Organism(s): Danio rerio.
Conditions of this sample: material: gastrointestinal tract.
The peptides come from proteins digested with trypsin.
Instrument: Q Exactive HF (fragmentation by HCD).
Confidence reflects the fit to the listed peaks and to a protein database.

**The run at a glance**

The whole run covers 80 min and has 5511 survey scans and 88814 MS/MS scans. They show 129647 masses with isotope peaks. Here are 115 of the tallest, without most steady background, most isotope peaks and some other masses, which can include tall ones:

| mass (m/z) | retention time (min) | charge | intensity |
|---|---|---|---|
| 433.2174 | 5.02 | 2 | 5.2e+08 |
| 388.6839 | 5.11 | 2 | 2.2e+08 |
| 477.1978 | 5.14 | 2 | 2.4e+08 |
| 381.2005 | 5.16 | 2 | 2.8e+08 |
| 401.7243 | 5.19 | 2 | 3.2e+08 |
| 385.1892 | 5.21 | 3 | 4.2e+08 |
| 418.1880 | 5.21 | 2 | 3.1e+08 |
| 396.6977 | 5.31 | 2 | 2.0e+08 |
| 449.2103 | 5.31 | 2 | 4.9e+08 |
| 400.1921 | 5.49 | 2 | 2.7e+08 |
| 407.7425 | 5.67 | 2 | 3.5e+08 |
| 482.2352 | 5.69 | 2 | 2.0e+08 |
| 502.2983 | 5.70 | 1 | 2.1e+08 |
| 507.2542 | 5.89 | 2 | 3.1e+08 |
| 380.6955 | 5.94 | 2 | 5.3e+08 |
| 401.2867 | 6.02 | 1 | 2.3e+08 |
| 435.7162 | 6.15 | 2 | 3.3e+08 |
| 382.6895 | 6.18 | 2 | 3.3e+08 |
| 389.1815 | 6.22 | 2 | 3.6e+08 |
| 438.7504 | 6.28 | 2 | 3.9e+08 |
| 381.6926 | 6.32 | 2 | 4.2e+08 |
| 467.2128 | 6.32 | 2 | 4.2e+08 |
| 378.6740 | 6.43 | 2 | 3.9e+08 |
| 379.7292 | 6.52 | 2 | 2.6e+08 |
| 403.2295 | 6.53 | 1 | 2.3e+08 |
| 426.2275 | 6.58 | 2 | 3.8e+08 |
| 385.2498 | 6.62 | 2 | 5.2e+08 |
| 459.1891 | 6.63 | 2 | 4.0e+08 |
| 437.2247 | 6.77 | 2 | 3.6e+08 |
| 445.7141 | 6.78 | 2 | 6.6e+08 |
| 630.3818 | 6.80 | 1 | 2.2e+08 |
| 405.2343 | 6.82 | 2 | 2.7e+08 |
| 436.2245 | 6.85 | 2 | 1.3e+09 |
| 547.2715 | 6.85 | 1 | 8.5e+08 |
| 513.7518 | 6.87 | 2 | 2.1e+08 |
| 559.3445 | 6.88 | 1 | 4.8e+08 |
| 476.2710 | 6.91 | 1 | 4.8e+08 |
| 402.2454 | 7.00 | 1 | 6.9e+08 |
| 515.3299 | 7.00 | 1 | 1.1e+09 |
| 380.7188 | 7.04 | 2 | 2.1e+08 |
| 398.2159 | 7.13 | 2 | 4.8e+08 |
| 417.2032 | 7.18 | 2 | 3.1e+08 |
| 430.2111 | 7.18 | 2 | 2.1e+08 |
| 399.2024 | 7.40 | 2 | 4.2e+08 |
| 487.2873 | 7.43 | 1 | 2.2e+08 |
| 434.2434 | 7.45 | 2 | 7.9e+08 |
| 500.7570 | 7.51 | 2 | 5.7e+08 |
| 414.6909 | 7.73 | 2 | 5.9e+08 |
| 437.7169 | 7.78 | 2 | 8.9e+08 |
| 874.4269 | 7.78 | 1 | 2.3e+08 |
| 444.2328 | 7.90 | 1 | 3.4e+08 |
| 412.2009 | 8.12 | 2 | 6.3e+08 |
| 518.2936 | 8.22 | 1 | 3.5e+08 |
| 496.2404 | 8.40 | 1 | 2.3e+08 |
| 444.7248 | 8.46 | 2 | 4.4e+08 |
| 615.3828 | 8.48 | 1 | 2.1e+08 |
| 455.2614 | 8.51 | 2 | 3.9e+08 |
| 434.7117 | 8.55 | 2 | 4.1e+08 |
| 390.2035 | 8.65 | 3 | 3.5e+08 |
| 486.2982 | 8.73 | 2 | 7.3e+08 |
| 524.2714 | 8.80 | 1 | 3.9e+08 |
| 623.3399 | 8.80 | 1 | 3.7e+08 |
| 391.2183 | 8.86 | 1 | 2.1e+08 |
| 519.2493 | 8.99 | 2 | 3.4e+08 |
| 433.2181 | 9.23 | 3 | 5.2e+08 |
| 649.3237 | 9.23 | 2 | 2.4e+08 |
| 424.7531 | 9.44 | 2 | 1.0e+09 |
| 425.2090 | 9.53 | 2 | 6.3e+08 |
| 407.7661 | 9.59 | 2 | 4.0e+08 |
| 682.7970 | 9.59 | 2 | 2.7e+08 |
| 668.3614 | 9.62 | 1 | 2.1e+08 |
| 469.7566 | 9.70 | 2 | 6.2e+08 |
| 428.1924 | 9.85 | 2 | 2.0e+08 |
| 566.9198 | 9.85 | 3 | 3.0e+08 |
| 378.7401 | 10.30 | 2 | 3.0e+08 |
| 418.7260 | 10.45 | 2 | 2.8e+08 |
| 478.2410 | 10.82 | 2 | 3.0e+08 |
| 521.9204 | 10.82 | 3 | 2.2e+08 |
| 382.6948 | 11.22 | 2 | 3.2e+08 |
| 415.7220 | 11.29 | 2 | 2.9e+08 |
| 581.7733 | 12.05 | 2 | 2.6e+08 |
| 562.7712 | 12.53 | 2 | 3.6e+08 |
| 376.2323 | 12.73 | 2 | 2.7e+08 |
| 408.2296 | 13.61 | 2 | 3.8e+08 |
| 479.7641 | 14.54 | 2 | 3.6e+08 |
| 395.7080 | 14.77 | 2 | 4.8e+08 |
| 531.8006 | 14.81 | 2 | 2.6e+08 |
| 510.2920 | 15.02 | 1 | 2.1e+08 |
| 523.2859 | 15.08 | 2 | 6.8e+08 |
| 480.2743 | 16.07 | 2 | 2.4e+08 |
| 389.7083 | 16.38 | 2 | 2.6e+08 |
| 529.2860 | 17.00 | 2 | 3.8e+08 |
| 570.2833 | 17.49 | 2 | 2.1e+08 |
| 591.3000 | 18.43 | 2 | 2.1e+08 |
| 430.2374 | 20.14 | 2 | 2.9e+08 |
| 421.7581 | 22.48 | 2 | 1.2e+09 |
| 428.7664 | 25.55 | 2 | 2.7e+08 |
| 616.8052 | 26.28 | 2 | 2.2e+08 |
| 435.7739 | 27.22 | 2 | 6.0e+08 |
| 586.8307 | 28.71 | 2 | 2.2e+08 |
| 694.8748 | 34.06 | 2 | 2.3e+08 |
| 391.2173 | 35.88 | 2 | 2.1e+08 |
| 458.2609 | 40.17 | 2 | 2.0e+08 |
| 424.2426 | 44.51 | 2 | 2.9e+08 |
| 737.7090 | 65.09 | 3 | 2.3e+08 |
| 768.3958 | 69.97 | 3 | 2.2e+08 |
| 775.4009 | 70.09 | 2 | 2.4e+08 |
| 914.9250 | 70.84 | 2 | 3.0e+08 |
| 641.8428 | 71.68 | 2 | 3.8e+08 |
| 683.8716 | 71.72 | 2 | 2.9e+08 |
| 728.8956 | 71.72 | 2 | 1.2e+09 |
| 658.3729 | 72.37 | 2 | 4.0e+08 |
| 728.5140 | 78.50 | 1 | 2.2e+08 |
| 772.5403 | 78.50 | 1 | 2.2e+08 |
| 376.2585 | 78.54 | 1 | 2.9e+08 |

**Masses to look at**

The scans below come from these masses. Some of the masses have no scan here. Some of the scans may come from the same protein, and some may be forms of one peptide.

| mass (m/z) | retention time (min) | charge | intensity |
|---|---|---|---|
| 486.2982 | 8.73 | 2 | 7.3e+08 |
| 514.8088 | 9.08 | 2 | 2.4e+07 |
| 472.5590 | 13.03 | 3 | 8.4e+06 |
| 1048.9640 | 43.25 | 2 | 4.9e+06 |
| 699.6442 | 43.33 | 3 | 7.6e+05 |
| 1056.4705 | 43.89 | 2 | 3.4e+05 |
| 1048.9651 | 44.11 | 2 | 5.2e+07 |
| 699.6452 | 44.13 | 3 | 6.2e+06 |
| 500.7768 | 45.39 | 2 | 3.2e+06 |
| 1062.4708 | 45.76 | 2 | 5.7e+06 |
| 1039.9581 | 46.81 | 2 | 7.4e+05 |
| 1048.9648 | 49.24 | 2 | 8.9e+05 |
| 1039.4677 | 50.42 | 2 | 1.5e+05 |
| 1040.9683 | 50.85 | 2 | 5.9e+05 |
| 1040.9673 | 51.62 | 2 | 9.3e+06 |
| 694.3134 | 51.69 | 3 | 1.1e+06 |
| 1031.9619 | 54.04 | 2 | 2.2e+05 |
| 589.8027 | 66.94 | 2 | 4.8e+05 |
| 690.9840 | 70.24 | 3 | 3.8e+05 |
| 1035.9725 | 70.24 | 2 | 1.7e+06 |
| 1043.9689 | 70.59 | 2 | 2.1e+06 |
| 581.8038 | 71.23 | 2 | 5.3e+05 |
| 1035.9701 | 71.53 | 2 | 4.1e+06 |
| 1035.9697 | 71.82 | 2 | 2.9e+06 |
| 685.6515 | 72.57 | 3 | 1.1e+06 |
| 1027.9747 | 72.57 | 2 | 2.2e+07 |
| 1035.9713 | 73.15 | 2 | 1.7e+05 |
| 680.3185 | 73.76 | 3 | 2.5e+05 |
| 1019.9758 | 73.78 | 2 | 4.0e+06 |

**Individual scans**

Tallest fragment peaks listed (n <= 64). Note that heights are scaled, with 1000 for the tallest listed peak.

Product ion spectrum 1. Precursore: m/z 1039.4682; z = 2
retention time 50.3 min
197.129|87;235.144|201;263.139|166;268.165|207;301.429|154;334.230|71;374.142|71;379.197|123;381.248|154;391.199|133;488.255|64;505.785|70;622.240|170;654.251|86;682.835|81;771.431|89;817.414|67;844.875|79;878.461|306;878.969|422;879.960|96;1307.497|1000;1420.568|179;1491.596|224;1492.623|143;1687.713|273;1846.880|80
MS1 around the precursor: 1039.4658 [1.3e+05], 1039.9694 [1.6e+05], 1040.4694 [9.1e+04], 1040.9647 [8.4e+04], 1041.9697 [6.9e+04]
Assignments:
  1307.497 y12
  1687.713 y16
  1491.596 y14
  268.165 PVA internal
  235.144 a2
  1420.568 y13
  622.240 y5
  263.139 b2
  381.248 PVAL internal
  391.199 b3
  771.431 b7
  197.129 PV internal
  654.251 y12(2+)
  488.255 b4
Peptide call: YVQPVALPNGC(+57.02)AADGT(-18.01)M(+15.99)C(+57.02)R, 0.35
From: trypsin (prss59.1, F1R894), if the peptide is right

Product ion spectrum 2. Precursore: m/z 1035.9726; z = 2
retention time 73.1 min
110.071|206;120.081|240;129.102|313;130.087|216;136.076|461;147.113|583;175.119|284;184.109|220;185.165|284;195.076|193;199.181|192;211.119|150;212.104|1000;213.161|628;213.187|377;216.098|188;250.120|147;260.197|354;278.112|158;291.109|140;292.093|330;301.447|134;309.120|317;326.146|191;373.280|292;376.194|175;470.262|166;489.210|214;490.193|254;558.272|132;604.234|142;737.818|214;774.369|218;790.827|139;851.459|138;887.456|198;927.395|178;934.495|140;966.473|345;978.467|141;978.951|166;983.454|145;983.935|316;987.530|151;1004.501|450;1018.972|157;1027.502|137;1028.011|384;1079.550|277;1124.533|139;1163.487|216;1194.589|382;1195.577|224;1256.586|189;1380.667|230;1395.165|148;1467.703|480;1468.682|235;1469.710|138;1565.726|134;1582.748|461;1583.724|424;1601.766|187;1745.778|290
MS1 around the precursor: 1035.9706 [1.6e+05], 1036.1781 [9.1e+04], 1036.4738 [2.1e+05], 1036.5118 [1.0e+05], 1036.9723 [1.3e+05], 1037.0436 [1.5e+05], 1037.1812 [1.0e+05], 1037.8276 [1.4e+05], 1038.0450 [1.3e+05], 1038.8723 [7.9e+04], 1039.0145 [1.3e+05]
Assignments:
  212.104 b2
  147.113 y1
  1467.703 y12
  136.076 Y immonium
  1582.748 y13
  1194.589 y10
  260.197 y2
  966.473 y8
  309.120 b3-NH3
  129.102 y1-H2O
  373.280 y3
  1745.778 y14
  1079.550 y9
  490.193 PNYD internal
  1380.667 y11
  184.109 a2
  130.087 y1-NH3
  489.210 b4
  195.076 b2-NH3
  326.146 b3
  978.951 y16(2+)
  278.112 NY internal
  250.120 NY-CO internal
  604.234 b5
  851.459 y7
  1565.726 y13-NH3
Peptide call: NPNYDSWDLDSDIM(+31.99)LIK, 0.85
From: trypsin (prss59.1, F1R894)

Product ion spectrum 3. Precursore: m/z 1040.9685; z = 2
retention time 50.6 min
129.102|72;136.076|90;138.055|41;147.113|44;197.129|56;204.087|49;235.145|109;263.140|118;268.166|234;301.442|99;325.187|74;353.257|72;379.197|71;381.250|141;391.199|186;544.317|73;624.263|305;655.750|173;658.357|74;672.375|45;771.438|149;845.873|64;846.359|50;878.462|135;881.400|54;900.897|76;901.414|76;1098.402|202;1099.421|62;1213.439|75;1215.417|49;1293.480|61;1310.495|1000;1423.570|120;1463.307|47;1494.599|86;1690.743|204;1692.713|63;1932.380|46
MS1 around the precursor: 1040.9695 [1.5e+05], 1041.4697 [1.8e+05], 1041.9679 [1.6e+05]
Assignments:
  1310.495 y12
  624.263 y5
  268.166 PVA internal
  1690.743 y16
  1098.402 y10
  391.199 b3
  655.750 y12(2+)
  771.438 b7
  381.250 PVAL internal
  1423.570 y13
  263.140 b2
  235.145 a2
  136.076 Y immonium
  1494.599 y14
  900.897 y17-H2O(2+)
  1213.439 y11
  658.357 b6
  325.187 VQP internal
  845.873 y16(2+)
  1293.480 y12-NH3
  197.129 PV internal
Peptide call: YVQPVALPN(+0.98)GC(+57.02)AADGTMC(+57.02)R, 0.90
From: trypsin (prss59.1, F1R894)

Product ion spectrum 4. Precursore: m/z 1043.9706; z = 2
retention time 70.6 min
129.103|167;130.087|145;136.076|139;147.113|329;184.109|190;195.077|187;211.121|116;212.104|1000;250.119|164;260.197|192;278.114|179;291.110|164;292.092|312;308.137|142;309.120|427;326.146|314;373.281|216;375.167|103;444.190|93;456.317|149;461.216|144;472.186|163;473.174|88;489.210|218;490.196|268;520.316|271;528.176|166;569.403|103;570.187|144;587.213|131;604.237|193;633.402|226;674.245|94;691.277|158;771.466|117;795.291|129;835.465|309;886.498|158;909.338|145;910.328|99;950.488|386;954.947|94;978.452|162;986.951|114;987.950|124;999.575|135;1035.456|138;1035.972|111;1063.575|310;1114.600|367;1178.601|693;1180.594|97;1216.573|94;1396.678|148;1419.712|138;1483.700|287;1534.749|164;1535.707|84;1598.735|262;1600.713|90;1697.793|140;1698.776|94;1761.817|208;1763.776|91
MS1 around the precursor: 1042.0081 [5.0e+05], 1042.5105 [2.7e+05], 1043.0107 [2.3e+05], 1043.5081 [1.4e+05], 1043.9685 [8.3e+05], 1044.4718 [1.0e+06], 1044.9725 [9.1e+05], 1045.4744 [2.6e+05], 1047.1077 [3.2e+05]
Against scan 2, this peptide measures about 16.00 Da heavier. The peaks in common include that scan's b2, b3, b4, b5, y1, y2 and y3. Shifted by that mass, divided by the ion's charge: that scan's y11 to 1396.678, y12 to 1483.700, y13 to 1598.735, y16(2+) to 986.951.
Assignments:
  212.104 b2
  1178.601 y10
  309.120 b3-NH3
  950.488 y8
  1114.600 y10-CH4SO
  147.113 y1
  326.146 b3
  1063.575 y9
  835.465 y7
  1483.700 y12
  520.316 y4
  490.196 PNYD internal
  1598.735 y13
  633.402 y5
  489.210 b4
  373.281 y3
  604.237 b5
  260.197 y2
  184.109 a2
  195.077 b2-NH3
  278.114 NY internal
  129.103 y1-H2O
  250.119 NY-CO internal
  472.186 b4-NH3
  691.277 b6
  456.317 y4-CH4SO
  1396.678 y11
  909.338 b7
  130.087 y1-NH3
  461.216 a4
  308.137 b3-H2O
  1697.793 y14-CH4SO
  136.076 Y immonium
  1419.712 y12-CH4SO
  1035.456 precursor-NH3(2+)
  999.575 y9-CH4SO
  587.213 b5-NH3
  771.466 y7-CH4SO
  986.951 y16(2+)
  375.167 PNY internal
  569.403 y5-CH4SO
  674.245 b6-NH3
  954.947 y16-CH4SO(2+)
Peptide call: NPNYDSW(+31.99)DLDSDIM(+15.99)LIK, 0.90
From: trypsin (prss59.1, F1R894)

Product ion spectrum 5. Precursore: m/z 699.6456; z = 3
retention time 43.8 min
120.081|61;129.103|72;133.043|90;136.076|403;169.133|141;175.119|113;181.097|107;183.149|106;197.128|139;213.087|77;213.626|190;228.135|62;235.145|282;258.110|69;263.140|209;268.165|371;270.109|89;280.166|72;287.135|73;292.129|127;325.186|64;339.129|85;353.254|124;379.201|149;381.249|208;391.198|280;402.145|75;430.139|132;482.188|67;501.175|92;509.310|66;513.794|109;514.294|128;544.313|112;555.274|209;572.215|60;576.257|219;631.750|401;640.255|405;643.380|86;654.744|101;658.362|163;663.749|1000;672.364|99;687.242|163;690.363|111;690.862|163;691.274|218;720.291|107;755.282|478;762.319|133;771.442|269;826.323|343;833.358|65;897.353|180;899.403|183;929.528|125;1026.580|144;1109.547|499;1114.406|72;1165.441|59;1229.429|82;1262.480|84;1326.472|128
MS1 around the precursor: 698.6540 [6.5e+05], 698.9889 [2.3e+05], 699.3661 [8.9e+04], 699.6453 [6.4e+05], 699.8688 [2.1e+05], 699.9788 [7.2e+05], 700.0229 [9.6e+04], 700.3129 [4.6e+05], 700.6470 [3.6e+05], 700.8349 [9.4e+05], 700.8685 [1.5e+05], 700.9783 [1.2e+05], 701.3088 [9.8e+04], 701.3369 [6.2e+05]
Relative to scan 3, the neutral mass is about 15.99 Da heavier. Recurring here: scan 3's b2, b3, b6 and b7. Shifted by that mass, divided by the ion's charge: that scan's y5 to 640.255, y10 to 1114.406, y11 to 1229.429, y12(2+) to 663.749.
Assignments:
  663.749 y12(2+)
  755.282 y6
  640.255 y5
  136.076 Y immonium
  631.750 y12-CH4SO(2+)
  268.165 PVA internal
  826.323 y7
  235.145 a2
  391.198 b3
  771.442 b7
  576.257 y5-CH4SO
  263.140 b2
  381.249 PVAL internal
  897.353 y8
  658.362 b6
  169.133 PV-CO internal
  197.128 PV internal
  762.319 y7-CH4SO
  430.139 PN(+0.98)GC(+57.02) internal
  175.119 y1
  720.291 y13(2+)
  654.744 y12-H2O(2+)
  501.175 PN(+0.98)GC(+57.02)A internal
  133.043 C(cam) immonium
  270.109 PN(+0.98)G internal
  1229.429 y11
  213.087 PN(+0.98) internal
  1114.406 y10
  258.110 AAD internal
  482.188 y3
  833.358 y8-CH4SO
  325.186 VQP internal
  228.135 VQ internal
  572.215 PN(+0.98)GC(+57.02)AA internal
  1165.441 y11-CH4SO
Peptide call: YVQPVALPN(+0.98)GC(+57.02)AADGTM(+15.99)C(+57.02)R, 0.98
From: trypsin (prss59.1, F1R894)

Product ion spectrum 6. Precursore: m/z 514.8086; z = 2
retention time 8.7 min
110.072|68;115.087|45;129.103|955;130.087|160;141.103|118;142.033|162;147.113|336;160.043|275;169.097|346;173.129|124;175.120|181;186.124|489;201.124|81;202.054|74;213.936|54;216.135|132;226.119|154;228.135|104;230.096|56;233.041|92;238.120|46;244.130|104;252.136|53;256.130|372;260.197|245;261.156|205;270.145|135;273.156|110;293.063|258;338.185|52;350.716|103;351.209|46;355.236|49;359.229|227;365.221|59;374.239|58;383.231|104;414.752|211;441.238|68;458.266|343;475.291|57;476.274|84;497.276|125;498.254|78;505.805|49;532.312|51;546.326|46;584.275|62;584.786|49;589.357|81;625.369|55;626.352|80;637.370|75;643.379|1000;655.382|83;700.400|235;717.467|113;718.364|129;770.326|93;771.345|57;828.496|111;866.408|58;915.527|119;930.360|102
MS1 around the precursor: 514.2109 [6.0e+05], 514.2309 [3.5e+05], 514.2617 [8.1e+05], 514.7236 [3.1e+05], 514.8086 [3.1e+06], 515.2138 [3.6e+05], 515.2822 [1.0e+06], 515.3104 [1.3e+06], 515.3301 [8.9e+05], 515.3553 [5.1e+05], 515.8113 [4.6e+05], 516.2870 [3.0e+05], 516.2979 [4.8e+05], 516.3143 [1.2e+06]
Assignments:
  643.379 y6
  129.103 y1-H2O
  458.266 y8(2+)
  147.113 y1
  414.752 y7(2+)
  261.156 y2
  130.087 y1-NH3
  270.145 PAT internal
  497.276 PATLN internal
  173.129 a2
  915.527 y8
  828.496 y7
  244.130 y2-NH3
  383.231 PATL internal
  655.382 b6
  201.124 b2
  626.352 y6-NH3
  637.370 b6-H2O
  374.239 y3
  475.291 y4
  625.369 y6-H2O
  252.136 PAT-H2O internal
  505.805 precursor-H2O(2+)
  546.326 y5
Peptide call: LSK(+57.02)PATLNK, 0.75
From: trypsin (prss59.1, F1R894), if the peptide is right

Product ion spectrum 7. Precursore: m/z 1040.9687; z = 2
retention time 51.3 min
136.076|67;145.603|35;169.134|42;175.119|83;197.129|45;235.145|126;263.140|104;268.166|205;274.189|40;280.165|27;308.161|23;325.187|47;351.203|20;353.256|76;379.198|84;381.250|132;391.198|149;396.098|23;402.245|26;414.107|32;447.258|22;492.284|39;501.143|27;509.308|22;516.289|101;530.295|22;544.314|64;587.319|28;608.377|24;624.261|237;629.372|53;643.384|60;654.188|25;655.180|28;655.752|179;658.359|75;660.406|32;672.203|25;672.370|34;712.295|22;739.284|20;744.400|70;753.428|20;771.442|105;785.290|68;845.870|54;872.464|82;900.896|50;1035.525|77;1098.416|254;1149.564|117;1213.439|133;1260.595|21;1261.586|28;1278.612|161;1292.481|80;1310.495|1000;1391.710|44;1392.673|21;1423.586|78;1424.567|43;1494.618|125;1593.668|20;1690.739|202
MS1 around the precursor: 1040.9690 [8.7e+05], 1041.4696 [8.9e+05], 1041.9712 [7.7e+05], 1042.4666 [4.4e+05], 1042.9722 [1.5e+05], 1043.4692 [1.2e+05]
Same precursor as scan 3. The peaks in common include that scan's y10, y11, y12, y12(2+), y13, y14, y16 and y16(2+).
Assignments:
  1310.495 y12
  1098.416 y10
  624.261 y5
  268.166 PVA internal
  1690.739 y16
  655.752 y12(2+)
  391.198 b3
  1213.439 y11
  381.250 PVAL internal
  235.145 a2
  1494.618 y14
  771.442 b7
  263.140 b2
  175.119 y1
  1292.481 y12-H2O
  1423.586 y13
  658.359 b6
  136.076 Y immonium
  845.870 y16(2+)
  900.896 y17-H2O(2+)
  325.187 VQP internal
  197.129 PV internal
  169.134 PV-CO internal
  587.319 b5
  712.295 y13(2+)
  739.284 y6
  753.428 b7-H2O
Peptide call: YVQPVALPN(+0.98)GC(+57.02)AADGTMC(+57.02)R, 0.99
From: trypsin (prss59.1, F1R894)

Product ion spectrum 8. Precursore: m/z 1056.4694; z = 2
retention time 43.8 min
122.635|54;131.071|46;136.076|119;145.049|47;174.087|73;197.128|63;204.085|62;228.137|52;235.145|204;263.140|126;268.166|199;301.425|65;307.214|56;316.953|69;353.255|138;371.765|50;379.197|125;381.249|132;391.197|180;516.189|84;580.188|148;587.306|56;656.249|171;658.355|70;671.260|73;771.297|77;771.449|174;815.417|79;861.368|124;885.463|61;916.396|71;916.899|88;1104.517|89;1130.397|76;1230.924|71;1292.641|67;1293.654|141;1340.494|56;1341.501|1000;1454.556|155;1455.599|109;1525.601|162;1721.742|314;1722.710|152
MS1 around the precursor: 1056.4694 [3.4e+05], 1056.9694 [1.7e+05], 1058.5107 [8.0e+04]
Assignments:
  1341.501 y12
  1721.742 y16
  235.145 a2
  268.166 PVA internal
  391.197 b3
  771.449 b7
  656.249 y5
  1525.601 y14
  1454.556 y13
  381.249 PVAL internal
  263.140 b2
  861.368 y16(2+)
  136.076 Y immonium
  916.899 y17-NH3(2+)
  1130.397 y10
  671.260 y12(2+)
  916.396 y17-H2O(2+)
  658.355 b6
  197.128 PV internal
Peptide call: YVQPVALPNGC(+57.02)AADGTM(+31.99)C(+57.02)R, 0.40
From: trypsin (prss59.1, F1R894), if the peptide is right

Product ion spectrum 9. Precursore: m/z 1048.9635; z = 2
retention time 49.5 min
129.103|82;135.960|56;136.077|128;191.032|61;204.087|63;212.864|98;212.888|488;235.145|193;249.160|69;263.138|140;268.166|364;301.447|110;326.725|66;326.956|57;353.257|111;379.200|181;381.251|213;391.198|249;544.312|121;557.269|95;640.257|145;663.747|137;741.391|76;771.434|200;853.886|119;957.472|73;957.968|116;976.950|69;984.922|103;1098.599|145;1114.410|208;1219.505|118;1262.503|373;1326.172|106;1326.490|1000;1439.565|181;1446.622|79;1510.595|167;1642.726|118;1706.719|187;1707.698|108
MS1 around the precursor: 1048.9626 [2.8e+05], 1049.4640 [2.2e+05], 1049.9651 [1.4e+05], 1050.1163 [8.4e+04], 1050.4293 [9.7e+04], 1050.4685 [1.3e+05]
The same neutral mass as scan 5, at another charge, but 6 min later. The peaks in common include scan 5's b2, b3, b7, y5, y10 and y12(2+).
Assignments:
  1326.490 y12
  268.166 PVA internal
  391.198 b3
  381.251 PVAL internal
  1114.410 y10
  771.434 b7
  235.145 a2
  1706.719 y16
  1439.565 y13
  1510.595 y14
  640.257 y5
  263.138 b2
  663.747 y12(2+)
  136.077 Y immonium
  1642.726 y16-CH4SO
Peptide call: YVQPVALPN(+0.98)GC(+57.02)AADGTM(+15.99)C(+57.02)R, 0.90
From: trypsin (prss59.1, F1R894)

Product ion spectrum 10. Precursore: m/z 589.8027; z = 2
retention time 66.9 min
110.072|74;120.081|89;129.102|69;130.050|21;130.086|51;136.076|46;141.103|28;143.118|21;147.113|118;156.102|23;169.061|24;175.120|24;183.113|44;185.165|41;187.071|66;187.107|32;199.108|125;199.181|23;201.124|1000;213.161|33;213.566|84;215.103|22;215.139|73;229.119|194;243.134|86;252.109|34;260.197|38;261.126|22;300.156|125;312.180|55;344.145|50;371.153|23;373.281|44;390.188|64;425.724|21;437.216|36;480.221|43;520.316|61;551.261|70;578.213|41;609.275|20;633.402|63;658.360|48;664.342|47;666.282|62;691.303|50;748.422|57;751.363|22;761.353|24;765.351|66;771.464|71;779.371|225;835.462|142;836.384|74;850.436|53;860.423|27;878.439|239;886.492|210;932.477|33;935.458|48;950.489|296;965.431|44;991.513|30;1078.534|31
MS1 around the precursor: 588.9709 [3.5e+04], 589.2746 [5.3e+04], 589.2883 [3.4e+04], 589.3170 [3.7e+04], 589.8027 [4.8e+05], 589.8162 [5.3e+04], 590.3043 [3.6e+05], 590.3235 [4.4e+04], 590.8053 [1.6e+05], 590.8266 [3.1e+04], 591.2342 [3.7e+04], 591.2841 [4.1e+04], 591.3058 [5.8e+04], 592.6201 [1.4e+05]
Compared with scan 4, this peptide measures about 908.34 Da lighter. Recurring here: that scan's y1, y2, y3, y4, y5, y7 and y8.
Assignments:
  201.124 a2
  950.489 y8
  886.492 y8-CH4SO
  229.119 b2
  835.462 y7
  147.113 y1
  771.464 y7-CH4SO
  129.102 y1-H2O
  633.402 y5
  520.316 y4
  748.422 y6
  130.086 y1-NH3
  344.145 b3
  373.281 y3
  260.197 y2
  932.477 y8-H2O
  261.126 IM(+15.99) internal
Peptide call: DLDSDIM(+15.99)LIK, 0.99
From: trypsin (prss59.1, F1R894)

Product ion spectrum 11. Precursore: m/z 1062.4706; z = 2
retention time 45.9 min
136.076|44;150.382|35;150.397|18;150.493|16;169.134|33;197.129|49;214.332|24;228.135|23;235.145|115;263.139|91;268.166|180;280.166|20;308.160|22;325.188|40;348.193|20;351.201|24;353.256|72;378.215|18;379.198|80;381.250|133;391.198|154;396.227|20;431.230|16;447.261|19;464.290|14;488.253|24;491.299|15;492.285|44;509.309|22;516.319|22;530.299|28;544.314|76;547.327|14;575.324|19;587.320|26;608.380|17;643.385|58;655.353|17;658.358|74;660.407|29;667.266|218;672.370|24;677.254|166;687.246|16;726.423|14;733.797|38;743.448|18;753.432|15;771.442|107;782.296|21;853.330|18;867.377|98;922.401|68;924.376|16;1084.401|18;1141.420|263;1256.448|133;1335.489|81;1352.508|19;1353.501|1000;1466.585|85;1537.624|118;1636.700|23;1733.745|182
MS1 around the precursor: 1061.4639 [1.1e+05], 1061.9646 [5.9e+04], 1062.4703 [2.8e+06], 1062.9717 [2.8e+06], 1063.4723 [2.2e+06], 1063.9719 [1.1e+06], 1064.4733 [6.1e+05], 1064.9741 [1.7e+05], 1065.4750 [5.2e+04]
Assignments:
  1353.501 y12
  1733.745 y16
  268.166 PVA internal
  677.254 y12(2+)
  391.198 b3
  1256.448 y11
  381.250 PVAL internal
  1537.624 y14
  235.145 a2
  771.442 b7
  867.377 y16(2+)
  263.139 b2
  1466.585 y13
  1335.489 y12-H2O
  658.358 b6
  922.401 y17-H2O(2+)
  197.129 PV internal
  136.076 Y immonium
  325.188 VQP internal
  733.797 y13(2+)
  169.134 PV-CO internal
  587.320 b5
  488.253 b4
  228.135 VQ internal
  1636.700 y15
  396.227 QPVA internal
  743.448 a7
  753.432 b7-H2O
Peptide call: YVQPVALPNGC(+57.02)AADGT(+27.99)M(+15.99)C(+57.02)R, 0.35
From: trypsin (prss59.1, F1R894), if the peptide is right

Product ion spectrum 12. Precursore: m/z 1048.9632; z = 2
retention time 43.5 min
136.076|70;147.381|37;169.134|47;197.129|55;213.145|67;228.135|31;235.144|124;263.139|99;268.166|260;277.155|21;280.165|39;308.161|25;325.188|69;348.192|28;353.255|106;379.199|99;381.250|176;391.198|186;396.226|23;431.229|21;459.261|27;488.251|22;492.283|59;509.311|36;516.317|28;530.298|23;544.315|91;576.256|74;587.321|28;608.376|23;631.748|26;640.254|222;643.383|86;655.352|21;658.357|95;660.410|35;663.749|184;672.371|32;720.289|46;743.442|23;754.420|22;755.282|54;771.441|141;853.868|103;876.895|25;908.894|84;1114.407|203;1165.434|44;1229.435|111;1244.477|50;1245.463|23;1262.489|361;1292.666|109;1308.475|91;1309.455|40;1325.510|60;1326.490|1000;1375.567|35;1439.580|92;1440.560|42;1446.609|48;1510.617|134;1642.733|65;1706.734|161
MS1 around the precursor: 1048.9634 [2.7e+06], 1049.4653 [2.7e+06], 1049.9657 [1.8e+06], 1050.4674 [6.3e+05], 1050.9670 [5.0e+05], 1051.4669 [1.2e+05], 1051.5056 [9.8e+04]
The same precursor as scan 9, but 6 min earlier. Recurring here: that scan's b7, y5, y10, y12, y12(2+), y13, y14 and y16.
Assignments:
  1326.490 y12
  1262.489 y12-CH4SO
  268.166 PVA internal
  640.254 y5
  1114.407 y10
  391.198 b3
  663.749 y12(2+)
  381.250 PVAL internal
  1706.734 y16
  771.441 b7
  1510.617 y14
  235.144 a2
  1229.435 y11
  853.868 y16(2+)
  263.139 b2
  658.357 b6
  1439.580 y13
  1308.475 y12-H2O
  908.894 y17-H2O(2+)
  576.256 y5-CH4SO
  136.076 Y immonium
  325.188 VQP internal
  1642.733 y16-CH4SO
  197.129 PV internal
  755.282 y6
  1446.609 y14-CH4SO
  169.134 PV-CO internal
  720.289 y13(2+)
  1165.434 y11-CH4SO
  1309.455 y12-NH3
  1375.567 y13-CH4SO
  228.135 VQ internal
  587.321 b5
  631.748 y12-CH4SO(2+)
  396.226 QPVA internal
  743.442 a7
  488.251 b4
  754.420 b7-NH3
Peptide call: YVQPVALPN(+0.98)GC(+57.02)AADGTM(+15.99)C(+57.02)R, 0.99
From: trypsin (prss59.1, F1R894)

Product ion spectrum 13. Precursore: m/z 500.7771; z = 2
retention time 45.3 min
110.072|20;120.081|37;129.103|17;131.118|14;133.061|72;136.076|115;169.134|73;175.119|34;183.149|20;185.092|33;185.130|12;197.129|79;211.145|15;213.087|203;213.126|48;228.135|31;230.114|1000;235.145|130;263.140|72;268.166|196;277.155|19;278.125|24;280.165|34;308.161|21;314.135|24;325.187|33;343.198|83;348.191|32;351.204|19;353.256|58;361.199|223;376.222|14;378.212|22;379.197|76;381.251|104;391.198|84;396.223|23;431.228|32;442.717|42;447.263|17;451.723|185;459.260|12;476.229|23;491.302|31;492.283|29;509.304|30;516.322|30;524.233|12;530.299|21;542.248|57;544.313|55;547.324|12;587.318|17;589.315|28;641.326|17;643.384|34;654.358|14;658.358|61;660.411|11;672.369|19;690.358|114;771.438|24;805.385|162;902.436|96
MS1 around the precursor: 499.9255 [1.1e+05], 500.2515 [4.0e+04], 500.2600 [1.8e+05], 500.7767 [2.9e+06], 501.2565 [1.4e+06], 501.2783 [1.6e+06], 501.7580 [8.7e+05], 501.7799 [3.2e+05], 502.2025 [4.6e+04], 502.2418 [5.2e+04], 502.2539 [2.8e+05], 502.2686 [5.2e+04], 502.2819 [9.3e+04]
Against scan 3, the neutral mass is about 1080.38 Da lighter. Recurring here: scan 3's b2, b3, b6 and b7. Moved by the same mass: scan 3's y11 to 133.061 (y1 here), y12 to 230.114 (y2 here).
Assignments:
  230.114 y2
  213.087 y2-NH3
  268.166 PVA internal
  235.145 a2
  136.076 Y immonium
  381.251 PVAL internal
  391.198 b3
  343.198 y3
  197.129 PV internal
  169.134 PV-CO internal
  133.061 y1
  263.140 b2
  658.358 b6
  325.187 y3-H2O
  228.135 VQ internal
  771.438 b7
  396.223 y4-H2O
  183.149 LP-CO internal
  641.326 b6-NH3
  587.318 b5
  211.145 LP internal
  185.130 AL internal
Peptide call: YVQPVALPN, 0.99
From: trypsin (prss59.1, F1R894)

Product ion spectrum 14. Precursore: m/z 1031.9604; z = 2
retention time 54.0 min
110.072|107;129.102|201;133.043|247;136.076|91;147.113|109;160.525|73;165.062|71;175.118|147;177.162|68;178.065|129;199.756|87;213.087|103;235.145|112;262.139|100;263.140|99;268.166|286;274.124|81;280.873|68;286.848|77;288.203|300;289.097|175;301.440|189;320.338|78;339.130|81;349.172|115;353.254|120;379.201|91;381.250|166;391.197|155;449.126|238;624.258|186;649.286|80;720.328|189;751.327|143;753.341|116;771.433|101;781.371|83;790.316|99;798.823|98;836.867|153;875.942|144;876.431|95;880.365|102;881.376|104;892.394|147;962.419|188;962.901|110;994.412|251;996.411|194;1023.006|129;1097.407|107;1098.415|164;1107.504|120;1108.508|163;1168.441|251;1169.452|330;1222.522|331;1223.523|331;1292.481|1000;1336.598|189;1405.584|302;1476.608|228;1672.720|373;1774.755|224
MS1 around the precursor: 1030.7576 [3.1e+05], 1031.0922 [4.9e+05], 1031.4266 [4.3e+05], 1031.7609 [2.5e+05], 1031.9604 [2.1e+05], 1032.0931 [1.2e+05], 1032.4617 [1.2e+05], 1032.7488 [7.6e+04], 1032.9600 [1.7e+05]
Compared with scan 3, this peptide measures about 18.02 Da lighter. The peaks in common include that scan's b2, b3, b7, y5 and y10. Shifted by that mass, divided by the ion's charge: scan 3's y12 to 1292.481, y13 to 1405.584, y14 to 1476.608, y16 to 1672.720, y16(2+) to 836.867.
Assignments:
  1292.481 y12
  1672.720 y16
  1405.584 y13
  268.166 PVA internal
  133.043 C(cam) immonium
  1476.608 y14
  624.258 y5
  289.097 GC(+57.02)A internal
  381.250 PVAL internal
  1098.415 y10
  391.197 b3
  836.867 y16(2+)
  175.118 y1
  892.394 y17-NH3(2+)
  235.145 a2
  881.376 y8
  771.433 b7
  263.140 b2
  379.201 ALPN(-17.03) internal
  136.076 Y immonium
Peptide call: YVQPVALPN(-17.03)GC(+57.02)AADGTMC(+57.02)R, 0.75
From: trypsin (prss59.1, F1R894), if the peptide is right

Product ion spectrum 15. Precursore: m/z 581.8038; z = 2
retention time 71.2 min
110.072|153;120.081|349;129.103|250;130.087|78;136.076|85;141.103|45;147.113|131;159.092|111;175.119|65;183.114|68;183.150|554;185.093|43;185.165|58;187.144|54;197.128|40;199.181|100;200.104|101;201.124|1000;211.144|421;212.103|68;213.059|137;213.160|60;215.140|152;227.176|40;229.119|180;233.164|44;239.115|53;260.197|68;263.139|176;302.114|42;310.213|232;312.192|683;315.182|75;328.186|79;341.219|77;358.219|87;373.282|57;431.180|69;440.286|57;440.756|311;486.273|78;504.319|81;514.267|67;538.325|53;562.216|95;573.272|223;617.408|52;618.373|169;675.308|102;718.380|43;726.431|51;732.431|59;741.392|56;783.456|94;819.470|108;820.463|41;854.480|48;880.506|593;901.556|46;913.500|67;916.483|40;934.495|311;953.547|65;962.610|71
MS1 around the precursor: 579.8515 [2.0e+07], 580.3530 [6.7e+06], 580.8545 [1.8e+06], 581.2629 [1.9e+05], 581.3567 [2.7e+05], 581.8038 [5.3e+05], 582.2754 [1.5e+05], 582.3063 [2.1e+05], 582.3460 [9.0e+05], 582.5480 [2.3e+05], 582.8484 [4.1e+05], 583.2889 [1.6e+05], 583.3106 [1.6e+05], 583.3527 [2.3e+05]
Relative to scan 10, this peptide measures about 16.00 Da lighter. Recurring here: scan 10's b2, y1, y2 and y3. Shifted by that mass: that scan's y4 to 504.319, y5 to 617.408, y6 to 732.431, y7 to 819.470, y8 to 934.495.
Assignments:
  201.124 a2
  934.495 y8
  129.103 y1-H2O
  229.119 b2
  147.113 y1
  819.470 y7
  358.219 IML internal
  504.319 y4
  130.087 y1-NH3
  431.180 b4
  260.197 y2
  732.431 y6
  373.282 y3
  617.408 y5
  916.483 y8-H2O
Peptide call: DLDSDIMLIK, 0.99
From: trypsin (prss59.1, F1R894)

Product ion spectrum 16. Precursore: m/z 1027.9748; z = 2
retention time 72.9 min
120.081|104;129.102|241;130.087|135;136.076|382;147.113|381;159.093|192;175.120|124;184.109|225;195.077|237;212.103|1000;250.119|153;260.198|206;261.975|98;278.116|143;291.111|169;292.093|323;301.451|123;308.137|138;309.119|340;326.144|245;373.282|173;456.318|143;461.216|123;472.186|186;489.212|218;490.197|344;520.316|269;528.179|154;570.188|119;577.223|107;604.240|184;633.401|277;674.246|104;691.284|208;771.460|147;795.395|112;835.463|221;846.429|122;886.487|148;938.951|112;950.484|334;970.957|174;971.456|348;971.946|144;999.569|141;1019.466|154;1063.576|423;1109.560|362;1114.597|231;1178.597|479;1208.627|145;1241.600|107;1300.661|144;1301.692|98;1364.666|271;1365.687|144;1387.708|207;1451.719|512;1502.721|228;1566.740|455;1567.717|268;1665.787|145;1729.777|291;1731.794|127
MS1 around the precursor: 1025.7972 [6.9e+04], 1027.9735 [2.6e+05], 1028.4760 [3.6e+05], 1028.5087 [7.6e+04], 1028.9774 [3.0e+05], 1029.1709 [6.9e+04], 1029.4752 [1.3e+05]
Relative to scan 4, the neutral mass is about 31.99 Da lighter. Shared peaks include that scan's y2, y3, y4, y5, y7, y8, y9 and y10. Shifted by that mass, divided by the ion's charge: that scan's y11 to 1364.666, y12 to 1451.719, y13 to 1566.740, y16(2+) to 970.957.
Assignments:
  212.103 b2
  1451.719 y12
  1178.597 y10
  1566.740 y13
  1063.576 y9
  136.076 Y immonium
  147.113 y1
  971.456 y16(2+) isotope
  490.197 PNYD internal
  309.119 b3-NH3
  950.484 y8
  1729.777 y14
  633.401 y5
  1364.666 y11
  520.316 y4
  326.144 b3
  129.102 y1-H2O
  195.077 b2-NH3
  1114.597 y10-CH4SO
  184.109 a2
  835.463 y7
  489.212 b4
  1387.708 y12-CH4SO
  260.198 y2
  159.093 W immonium
  472.186 b4-NH3
  604.240 b5
  970.957 y16(2+)
  373.282 y3
  1019.466 precursor-NH3(2+)
  250.119 NY-CO internal
  886.487 y8-CH4SO
  771.460 y7-CH4SO
  278.116 NY internal
  456.318 y4-CH4SO
  999.569 y9-CH4SO
  308.137 b3-H2O
  130.087 y1-NH3
  461.216 a4
  938.951 y16-CH4SO(2+)
  577.223 PNYDS internal
  674.246 b6-NH3
Peptide call: NPNYDSWDLDSDIM(+15.99)LIK, 0.99
From: trypsin (prss59.1, F1R894)

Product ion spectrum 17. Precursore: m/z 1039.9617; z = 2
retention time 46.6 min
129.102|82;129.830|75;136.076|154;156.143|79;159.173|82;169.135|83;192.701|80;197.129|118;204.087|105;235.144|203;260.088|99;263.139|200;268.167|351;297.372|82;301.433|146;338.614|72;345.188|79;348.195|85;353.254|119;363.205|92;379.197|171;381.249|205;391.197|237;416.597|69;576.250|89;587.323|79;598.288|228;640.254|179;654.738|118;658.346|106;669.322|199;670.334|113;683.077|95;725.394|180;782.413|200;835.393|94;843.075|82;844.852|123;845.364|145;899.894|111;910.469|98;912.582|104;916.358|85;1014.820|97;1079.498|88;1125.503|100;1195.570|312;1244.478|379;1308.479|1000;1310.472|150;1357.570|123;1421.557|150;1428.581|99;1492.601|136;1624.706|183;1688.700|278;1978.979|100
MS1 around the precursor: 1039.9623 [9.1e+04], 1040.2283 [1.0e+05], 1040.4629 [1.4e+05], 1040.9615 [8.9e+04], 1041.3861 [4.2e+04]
Assignments:
  1308.479 y12
  1244.478 y12-CH4SO
  268.167 PVA internal
  1688.700 y16
  391.197 b3
  381.249 PVAL internal
  235.144 a2
  263.139 b2
  640.254 y5
  379.197 ALPN(-17.03) internal
  136.076 Y immonium
  1421.557 y13
  1492.601 y14
  844.852 y16(2+)
  654.738 y12(2+)
  899.894 y17-H2O(2+)
  658.346 b6
  363.205 a3
  587.323 b5
Peptide call: YVQPVALPN(-17.03)GC(+57.02)AADGTM(+15.99)C(+57.02)R, 0.35
From: trypsin (prss59.1, F1R894), if the peptide is right

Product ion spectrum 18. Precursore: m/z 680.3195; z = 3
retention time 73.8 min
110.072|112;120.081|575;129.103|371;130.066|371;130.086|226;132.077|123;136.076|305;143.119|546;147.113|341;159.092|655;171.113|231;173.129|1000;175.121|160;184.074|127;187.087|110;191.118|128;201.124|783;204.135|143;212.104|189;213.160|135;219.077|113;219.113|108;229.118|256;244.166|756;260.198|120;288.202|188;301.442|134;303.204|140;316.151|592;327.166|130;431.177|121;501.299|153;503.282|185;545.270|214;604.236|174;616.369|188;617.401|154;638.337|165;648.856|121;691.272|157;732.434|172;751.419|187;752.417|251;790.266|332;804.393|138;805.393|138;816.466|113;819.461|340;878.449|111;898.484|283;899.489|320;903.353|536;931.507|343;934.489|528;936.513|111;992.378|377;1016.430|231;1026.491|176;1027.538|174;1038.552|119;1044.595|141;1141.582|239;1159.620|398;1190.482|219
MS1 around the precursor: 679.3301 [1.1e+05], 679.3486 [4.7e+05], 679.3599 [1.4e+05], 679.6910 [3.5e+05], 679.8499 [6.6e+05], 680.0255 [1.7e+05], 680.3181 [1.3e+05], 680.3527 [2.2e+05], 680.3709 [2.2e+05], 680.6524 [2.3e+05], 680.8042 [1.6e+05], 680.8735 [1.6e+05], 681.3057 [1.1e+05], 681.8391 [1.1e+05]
Relative to scan 16, the neutral mass is about 16.00 Da lighter. Shared peaks include scan 16's b2, b5, y1 and y2. Shifted by that mass: that scan's y5 to 617.401, y7 to 819.461, y8 to 934.489.
Assignments:
  159.092 W immonium
  316.151 LDS internal
  934.489 y8
  992.378 b8
  129.103 y1-H2O
  147.113 y1
  819.461 y7
  136.076 Y immonium
  130.086 y1-NH3
  212.104 b2
  604.236 b5
  732.434 y6
  691.272 b6
  617.401 y5
  431.177 DLDS internal
  260.198 y2
Peptide call: NPNYDSWDLDSDIMLIK, 0.99
From: trypsin (prss59.1, F1R894)

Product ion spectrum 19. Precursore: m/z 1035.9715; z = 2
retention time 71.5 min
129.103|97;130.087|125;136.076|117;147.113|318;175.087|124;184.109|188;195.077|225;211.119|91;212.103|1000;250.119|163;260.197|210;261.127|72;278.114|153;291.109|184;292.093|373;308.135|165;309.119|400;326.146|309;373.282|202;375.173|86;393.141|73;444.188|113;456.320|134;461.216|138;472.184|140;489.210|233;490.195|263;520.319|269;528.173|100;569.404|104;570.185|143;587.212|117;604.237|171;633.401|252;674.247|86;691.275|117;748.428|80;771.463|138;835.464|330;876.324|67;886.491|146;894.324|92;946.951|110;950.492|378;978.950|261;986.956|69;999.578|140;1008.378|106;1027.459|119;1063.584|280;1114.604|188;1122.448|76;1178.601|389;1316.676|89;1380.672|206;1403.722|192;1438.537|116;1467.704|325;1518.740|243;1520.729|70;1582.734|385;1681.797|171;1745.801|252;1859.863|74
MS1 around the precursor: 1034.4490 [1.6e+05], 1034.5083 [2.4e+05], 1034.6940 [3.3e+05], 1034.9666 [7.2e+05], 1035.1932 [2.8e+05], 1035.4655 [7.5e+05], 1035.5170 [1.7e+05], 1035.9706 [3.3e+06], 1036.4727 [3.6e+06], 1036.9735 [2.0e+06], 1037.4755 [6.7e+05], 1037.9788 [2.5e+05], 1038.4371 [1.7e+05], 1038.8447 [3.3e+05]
Relative to scan 16, the neutral mass is about 15.99 Da heavier. Recurring here: scan 16's y1, y2, y3, y4, y5, y7, y8 and y10. Moved by the same mass, divided by the ion's charge: that scan's y11 to 1380.672, y12 to 1467.704, y13 to 1582.734, y14 to 1745.801, y16(2+) to 978.950.
Assignments:
  212.103 b2
  309.119 b3-NH3
  1178.601 y10
  1582.734 y13
  950.492 y8
  835.464 y7
  1467.704 y12
  147.113 y1
  326.146 b3
  520.319 y4
  490.195 PNYD internal
  978.950 y16(2+)
  633.401 y5
  1745.801 y14
  1518.740 y13-CH4SO
  489.210 b4
  195.077 b2-NH3
  260.197 y2
  1380.672 y11
  373.282 y3
  184.109 a2
  1114.604 y10-CH4SO
  604.237 b5
  1681.797 y14-CH4SO
  308.135 b3-H2O
  250.119 NY-CO internal
  278.114 NY internal
  886.491 y8-CH4SO
  472.184 b4-NH3
  999.578 y9-CH4SO
  771.463 y7-CH4SO
  461.216 a4
  456.320 y4-CH4SO
  130.087 y1-NH3
  1027.459 precursor-NH3(2+)
  691.275 b6
  587.212 b5-NH3
  136.076 Y immonium
  1438.537 b12
  946.951 y16-CH4SO(2+)
  1008.378 b8
  569.404 y5-CH4SO
  129.103 y1-H2O
  1316.676 y11-CH4SO
  674.247 b6-NH3
  748.428 y6
  393.141 NYD internal
  261.127 IM(+15.99) internal
  876.324 b7-NH3
Peptide call: NPNYDSW(+15.99)DLDSDIM(+15.99)LIK, 0.90
From: trypsin (prss59.1, F1R894)

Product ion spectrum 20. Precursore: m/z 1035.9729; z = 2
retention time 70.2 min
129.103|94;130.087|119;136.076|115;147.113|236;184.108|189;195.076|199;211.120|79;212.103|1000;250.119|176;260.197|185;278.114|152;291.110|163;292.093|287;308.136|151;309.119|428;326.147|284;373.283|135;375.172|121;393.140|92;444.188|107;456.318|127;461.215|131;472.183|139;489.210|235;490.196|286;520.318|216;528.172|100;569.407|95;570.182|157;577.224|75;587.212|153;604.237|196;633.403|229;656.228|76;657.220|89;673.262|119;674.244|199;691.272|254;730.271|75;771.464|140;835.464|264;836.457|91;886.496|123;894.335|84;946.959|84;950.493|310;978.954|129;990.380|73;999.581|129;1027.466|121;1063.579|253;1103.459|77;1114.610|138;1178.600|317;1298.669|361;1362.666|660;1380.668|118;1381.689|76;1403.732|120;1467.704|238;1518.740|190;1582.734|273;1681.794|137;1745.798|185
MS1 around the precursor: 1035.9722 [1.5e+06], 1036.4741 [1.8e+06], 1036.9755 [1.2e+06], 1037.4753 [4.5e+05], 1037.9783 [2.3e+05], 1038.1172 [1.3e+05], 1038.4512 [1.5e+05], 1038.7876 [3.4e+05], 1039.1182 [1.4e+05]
The same precursor as scan 19. Recurring here: that scan's y7, y8, y10, y11, y12, y13, y14 and y16(2+).
Assignments:
  212.103 b2
  1362.666 y11-H2O
  309.119 b3-NH3
  1178.600 y10
  950.493 y8
  490.196 PNYD internal
  326.147 b3
  1582.734 y13
  835.464 y7
  691.272 b6
  1063.579 y9
  1467.704 y12
  147.113 y1
  489.210 b4
  633.403 y5
  520.318 y4
  674.244 b6-NH3
  195.076 b2-NH3
  604.237 b5
  1518.740 y13-CH4SO
  184.108 a2
  260.197 y2
  1745.798 y14
  250.119 NY-CO internal
  587.212 b5-NH3
  278.114 NY internal
  308.136 b3-H2O
  771.464 y7-CH4SO
  472.183 b4-NH3
  1681.794 y14-CH4SO
  373.283 y3
  461.215 a4
  978.954 y16(2+)
  999.581 y9-CH4SO
  456.318 y4-CH4SO
  886.496 y8-CH4SO
  1027.466 precursor-NH3(2+)
  130.087 y1-NH3
  673.262 b6-H2O
  1380.668 y11
  136.076 Y immonium
  569.407 y5-CH4SO
  129.103 y1-H2O
  393.140 NYD internal
  577.224 PNYDS internal
Peptide call: NPNYDSW(+15.99)DLDSDIM(+15.99)LIK, 0.90
From: trypsin (prss59.1, F1R894)

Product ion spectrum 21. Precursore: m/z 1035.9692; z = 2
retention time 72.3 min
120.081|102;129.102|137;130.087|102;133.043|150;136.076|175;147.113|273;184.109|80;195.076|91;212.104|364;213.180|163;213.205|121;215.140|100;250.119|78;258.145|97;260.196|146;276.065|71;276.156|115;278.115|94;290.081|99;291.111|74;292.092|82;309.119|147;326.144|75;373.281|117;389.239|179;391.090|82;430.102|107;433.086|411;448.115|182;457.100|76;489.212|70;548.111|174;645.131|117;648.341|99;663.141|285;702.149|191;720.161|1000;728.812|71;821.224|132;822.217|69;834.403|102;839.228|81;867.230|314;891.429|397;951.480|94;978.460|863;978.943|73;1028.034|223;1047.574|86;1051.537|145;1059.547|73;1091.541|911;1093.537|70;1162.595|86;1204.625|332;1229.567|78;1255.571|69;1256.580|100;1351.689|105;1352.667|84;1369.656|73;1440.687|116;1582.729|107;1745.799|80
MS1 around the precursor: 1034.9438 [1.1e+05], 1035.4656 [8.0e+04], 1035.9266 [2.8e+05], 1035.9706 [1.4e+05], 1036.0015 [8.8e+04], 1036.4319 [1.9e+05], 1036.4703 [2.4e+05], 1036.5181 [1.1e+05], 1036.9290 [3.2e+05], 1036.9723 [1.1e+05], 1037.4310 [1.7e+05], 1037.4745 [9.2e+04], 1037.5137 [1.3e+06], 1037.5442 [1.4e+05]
The same precursor as scan 2. A modification may sit on another residue here, which would move the fragments between the two sites. The peaks in common include scan 2's b3, b4, y1, y2, y3, y13, y14 and y16(2+).
Assignments:
  212.104 b2
  147.113 y1
  136.076 Y immonium
  309.119 b3-NH3
  260.196 y2
  129.102 y1-H2O
  373.281 y3
  1582.729 y13
  130.087 y1-NH3
  195.076 b2-NH3
  1162.595 y10
  1047.574 y9
  184.109 a2
  1745.799 y14
  326.144 b3
  978.943 y16(2+)
  489.212 b4
Peptide call: NPNYDSW(+31.99)DLDSDIMLIK, 0.85
From: trypsin (prss59.1, F1R894)

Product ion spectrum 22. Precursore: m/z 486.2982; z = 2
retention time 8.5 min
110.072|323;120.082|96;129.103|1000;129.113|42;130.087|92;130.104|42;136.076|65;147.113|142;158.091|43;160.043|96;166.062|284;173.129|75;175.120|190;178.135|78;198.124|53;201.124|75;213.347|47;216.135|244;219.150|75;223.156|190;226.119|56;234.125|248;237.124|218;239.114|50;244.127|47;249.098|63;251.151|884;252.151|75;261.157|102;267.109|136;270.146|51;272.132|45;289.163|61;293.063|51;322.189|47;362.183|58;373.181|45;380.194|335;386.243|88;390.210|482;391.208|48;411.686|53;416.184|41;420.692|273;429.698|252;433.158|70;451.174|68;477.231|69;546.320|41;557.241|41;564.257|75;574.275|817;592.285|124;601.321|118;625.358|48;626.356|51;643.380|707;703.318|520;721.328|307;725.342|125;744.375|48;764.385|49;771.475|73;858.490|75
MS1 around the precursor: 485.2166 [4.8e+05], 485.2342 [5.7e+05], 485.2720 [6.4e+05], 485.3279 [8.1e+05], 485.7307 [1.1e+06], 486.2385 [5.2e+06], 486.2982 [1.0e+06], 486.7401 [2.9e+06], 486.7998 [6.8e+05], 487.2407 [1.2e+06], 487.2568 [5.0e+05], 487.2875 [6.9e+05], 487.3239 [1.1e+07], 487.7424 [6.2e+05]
Assignments:
  129.103 y1-H2O
  643.380 y6
  147.113 y1
  261.157 y2
  130.087 y1-NH3
  386.243 y7(2+)
  201.124 b2
  173.129 a2
  771.475 y7
  626.356 y6-NH3
  322.189 y6(2+)
  244.127 y2-NH3
  130.104 y1-H2O isotope
Peptide call: LSKPATLNK, 0.99
From: trypsin (prss59.1, F1R894)

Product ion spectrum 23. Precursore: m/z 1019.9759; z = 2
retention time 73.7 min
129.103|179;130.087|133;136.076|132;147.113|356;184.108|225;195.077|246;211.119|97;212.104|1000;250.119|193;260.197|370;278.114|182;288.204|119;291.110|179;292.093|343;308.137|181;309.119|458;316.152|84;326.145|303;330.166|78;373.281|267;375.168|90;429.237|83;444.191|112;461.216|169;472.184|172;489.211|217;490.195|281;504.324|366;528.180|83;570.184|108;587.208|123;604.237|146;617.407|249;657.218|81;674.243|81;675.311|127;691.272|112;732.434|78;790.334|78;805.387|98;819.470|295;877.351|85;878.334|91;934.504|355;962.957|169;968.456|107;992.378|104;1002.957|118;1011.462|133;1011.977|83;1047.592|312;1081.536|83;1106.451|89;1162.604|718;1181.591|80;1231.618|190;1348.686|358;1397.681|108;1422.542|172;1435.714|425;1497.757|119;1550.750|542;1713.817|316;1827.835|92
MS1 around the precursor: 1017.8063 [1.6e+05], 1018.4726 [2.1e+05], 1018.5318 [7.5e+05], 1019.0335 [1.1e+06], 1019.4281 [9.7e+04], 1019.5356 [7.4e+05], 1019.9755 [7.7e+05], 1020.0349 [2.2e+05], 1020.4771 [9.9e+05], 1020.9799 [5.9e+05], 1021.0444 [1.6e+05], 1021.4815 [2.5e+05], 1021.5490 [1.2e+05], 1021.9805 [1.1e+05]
Same neutral mass as scan 18, in a different charge state and at about the same time. Shared peaks include that scan's b6, b8, y1, y2, y5, y6, y7 and y8.
Assignments:
  212.104 b2
  1162.604 y10
  1550.750 y13
  309.119 b3-NH3
  1435.714 y12
  260.197 y2
  504.324 y4
  1348.686 y11
  147.113 y1
  934.504 y8
  1713.817 y14
  326.145 b3
  819.470 y7
  490.195 PNYD internal
  373.281 y3
  617.407 y5
  195.077 b2-NH3
  184.108 a2
  489.211 b4
  250.119 NY-CO internal
  278.114 NY internal
  308.137 b3-H2O
  129.103 y1-H2O
  472.184 b4-NH3
  1422.542 b12
  461.216 a4
  962.957 y16(2+)
  604.237 b5
  130.087 y1-NH3
  1011.462 precursor-NH3(2+)
  136.076 Y immonium
  587.208 b5-NH3
  691.272 b6
  992.378 b8
  1827.835 y15
  375.168 PNY internal
  877.351 b7
  316.152 LDS internal
  674.243 b6-NH3
  732.434 y6
Peptide call: NPNYDSWDLDSDIMLIK, 0.99
From: trypsin (prss59.1, F1R894)

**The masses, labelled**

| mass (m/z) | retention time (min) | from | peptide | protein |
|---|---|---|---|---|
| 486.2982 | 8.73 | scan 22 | LSKPATLNK | prss59.1 |
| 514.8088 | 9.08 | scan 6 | LSK(+57.02)PATLNK (uncertain) | prss59.1, if the peptide is right |
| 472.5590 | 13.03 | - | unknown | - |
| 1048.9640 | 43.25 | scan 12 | YVQPVALPN(+0.98)GC(+57.02)AADGTM(+15.99)C(+57.02)R | prss59.1 |
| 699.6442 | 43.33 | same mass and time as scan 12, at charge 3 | YVQPVALPN(+0.98)GC(+57.02)AADGTM(+15.99)C(+57.02)R | prss59.1 |
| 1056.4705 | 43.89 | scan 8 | YVQPVALPNGC(+57.02)AADGTM(+31.99)C(+57.02)R (only a guess) | prss59.1, if the peptide is right |
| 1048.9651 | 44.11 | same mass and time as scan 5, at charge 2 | YVQPVALPN(+0.98)GC(+57.02)AADGTM(+15.99)C(+57.02)R | prss59.1 |
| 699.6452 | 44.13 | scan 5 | YVQPVALPN(+0.98)GC(+57.02)AADGTM(+15.99)C(+57.02)R | prss59.1 |
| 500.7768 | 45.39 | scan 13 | YVQPVALPN | prss59.1 |
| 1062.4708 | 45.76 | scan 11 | YVQPVALPNGC(+57.02)AADGT(+27.99)M(+15.99)C(+57.02)R (only a guess) | prss59.1, if the peptide is right |
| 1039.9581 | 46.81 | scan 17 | YVQPVALPN(-17.03)GC(+57.02)AADGTM(+15.99)C(+57.02)R (only a guess) | prss59.1, if the peptide is right |
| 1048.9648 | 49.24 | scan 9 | YVQPVALPN(+0.98)GC(+57.02)AADGTM(+15.99)C(+57.02)R | prss59.1 |
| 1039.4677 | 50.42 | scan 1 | YVQPVALPNGC(+57.02)AADGT(-18.01)M(+15.99)C(+57.02)R (only a guess) | prss59.1, if the peptide is right |
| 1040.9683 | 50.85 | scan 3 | YVQPVALPN(+0.98)GC(+57.02)AADGTMC(+57.02)R | prss59.1 |
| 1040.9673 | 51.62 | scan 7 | YVQPVALPN(+0.98)GC(+57.02)AADGTMC(+57.02)R | prss59.1 |
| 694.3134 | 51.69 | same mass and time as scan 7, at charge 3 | YVQPVALPN(+0.98)GC(+57.02)AADGTMC(+57.02)R | prss59.1 |
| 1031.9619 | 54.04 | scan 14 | YVQPVALPN(-17.03)GC(+57.02)AADGTMC(+57.02)R (uncertain) | prss59.1, if the peptide is right |
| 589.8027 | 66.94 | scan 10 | DLDSDIM(+15.99)LIK | prss59.1 |
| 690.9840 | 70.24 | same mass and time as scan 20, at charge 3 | NPNYDSW(+15.99)DLDSDIM(+15.99)LIK | prss59.1 |
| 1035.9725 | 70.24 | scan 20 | NPNYDSW(+15.99)DLDSDIM(+15.99)LIK | prss59.1 |
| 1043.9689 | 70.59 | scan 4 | NPNYDSW(+31.99)DLDSDIM(+15.99)LIK | prss59.1 |
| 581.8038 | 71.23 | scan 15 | DLDSDIMLIK | prss59.1 |
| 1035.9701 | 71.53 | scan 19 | NPNYDSW(+15.99)DLDSDIM(+15.99)LIK | prss59.1 |
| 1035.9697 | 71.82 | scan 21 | NPNYDSW(+31.99)DLDSDIMLIK | prss59.1 |
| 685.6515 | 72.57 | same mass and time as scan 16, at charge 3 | NPNYDSWDLDSDIM(+15.99)LIK | prss59.1 |
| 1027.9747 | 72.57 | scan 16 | NPNYDSWDLDSDIM(+15.99)LIK | prss59.1 |
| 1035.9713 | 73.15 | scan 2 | NPNYDSWDLDSDIM(+31.99)LIK | prss59.1 |
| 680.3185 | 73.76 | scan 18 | NPNYDSWDLDSDIMLIK | prss59.1 |
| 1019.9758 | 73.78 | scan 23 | NPNYDSWDLDSDIMLIK | prss59.1 |

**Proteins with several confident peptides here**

- Scans 2, 3, 4, 5, 7, 9, 10, 12, 13, 15, 16, 18, 19, 20, 21, 22 and 23: 5 peptides of trypsin (prss59.1, F1R894). These scans cover residues 93-137 of its 242 residues. Scans 1, 6, 8, 11, 14 and 17 may belong here too.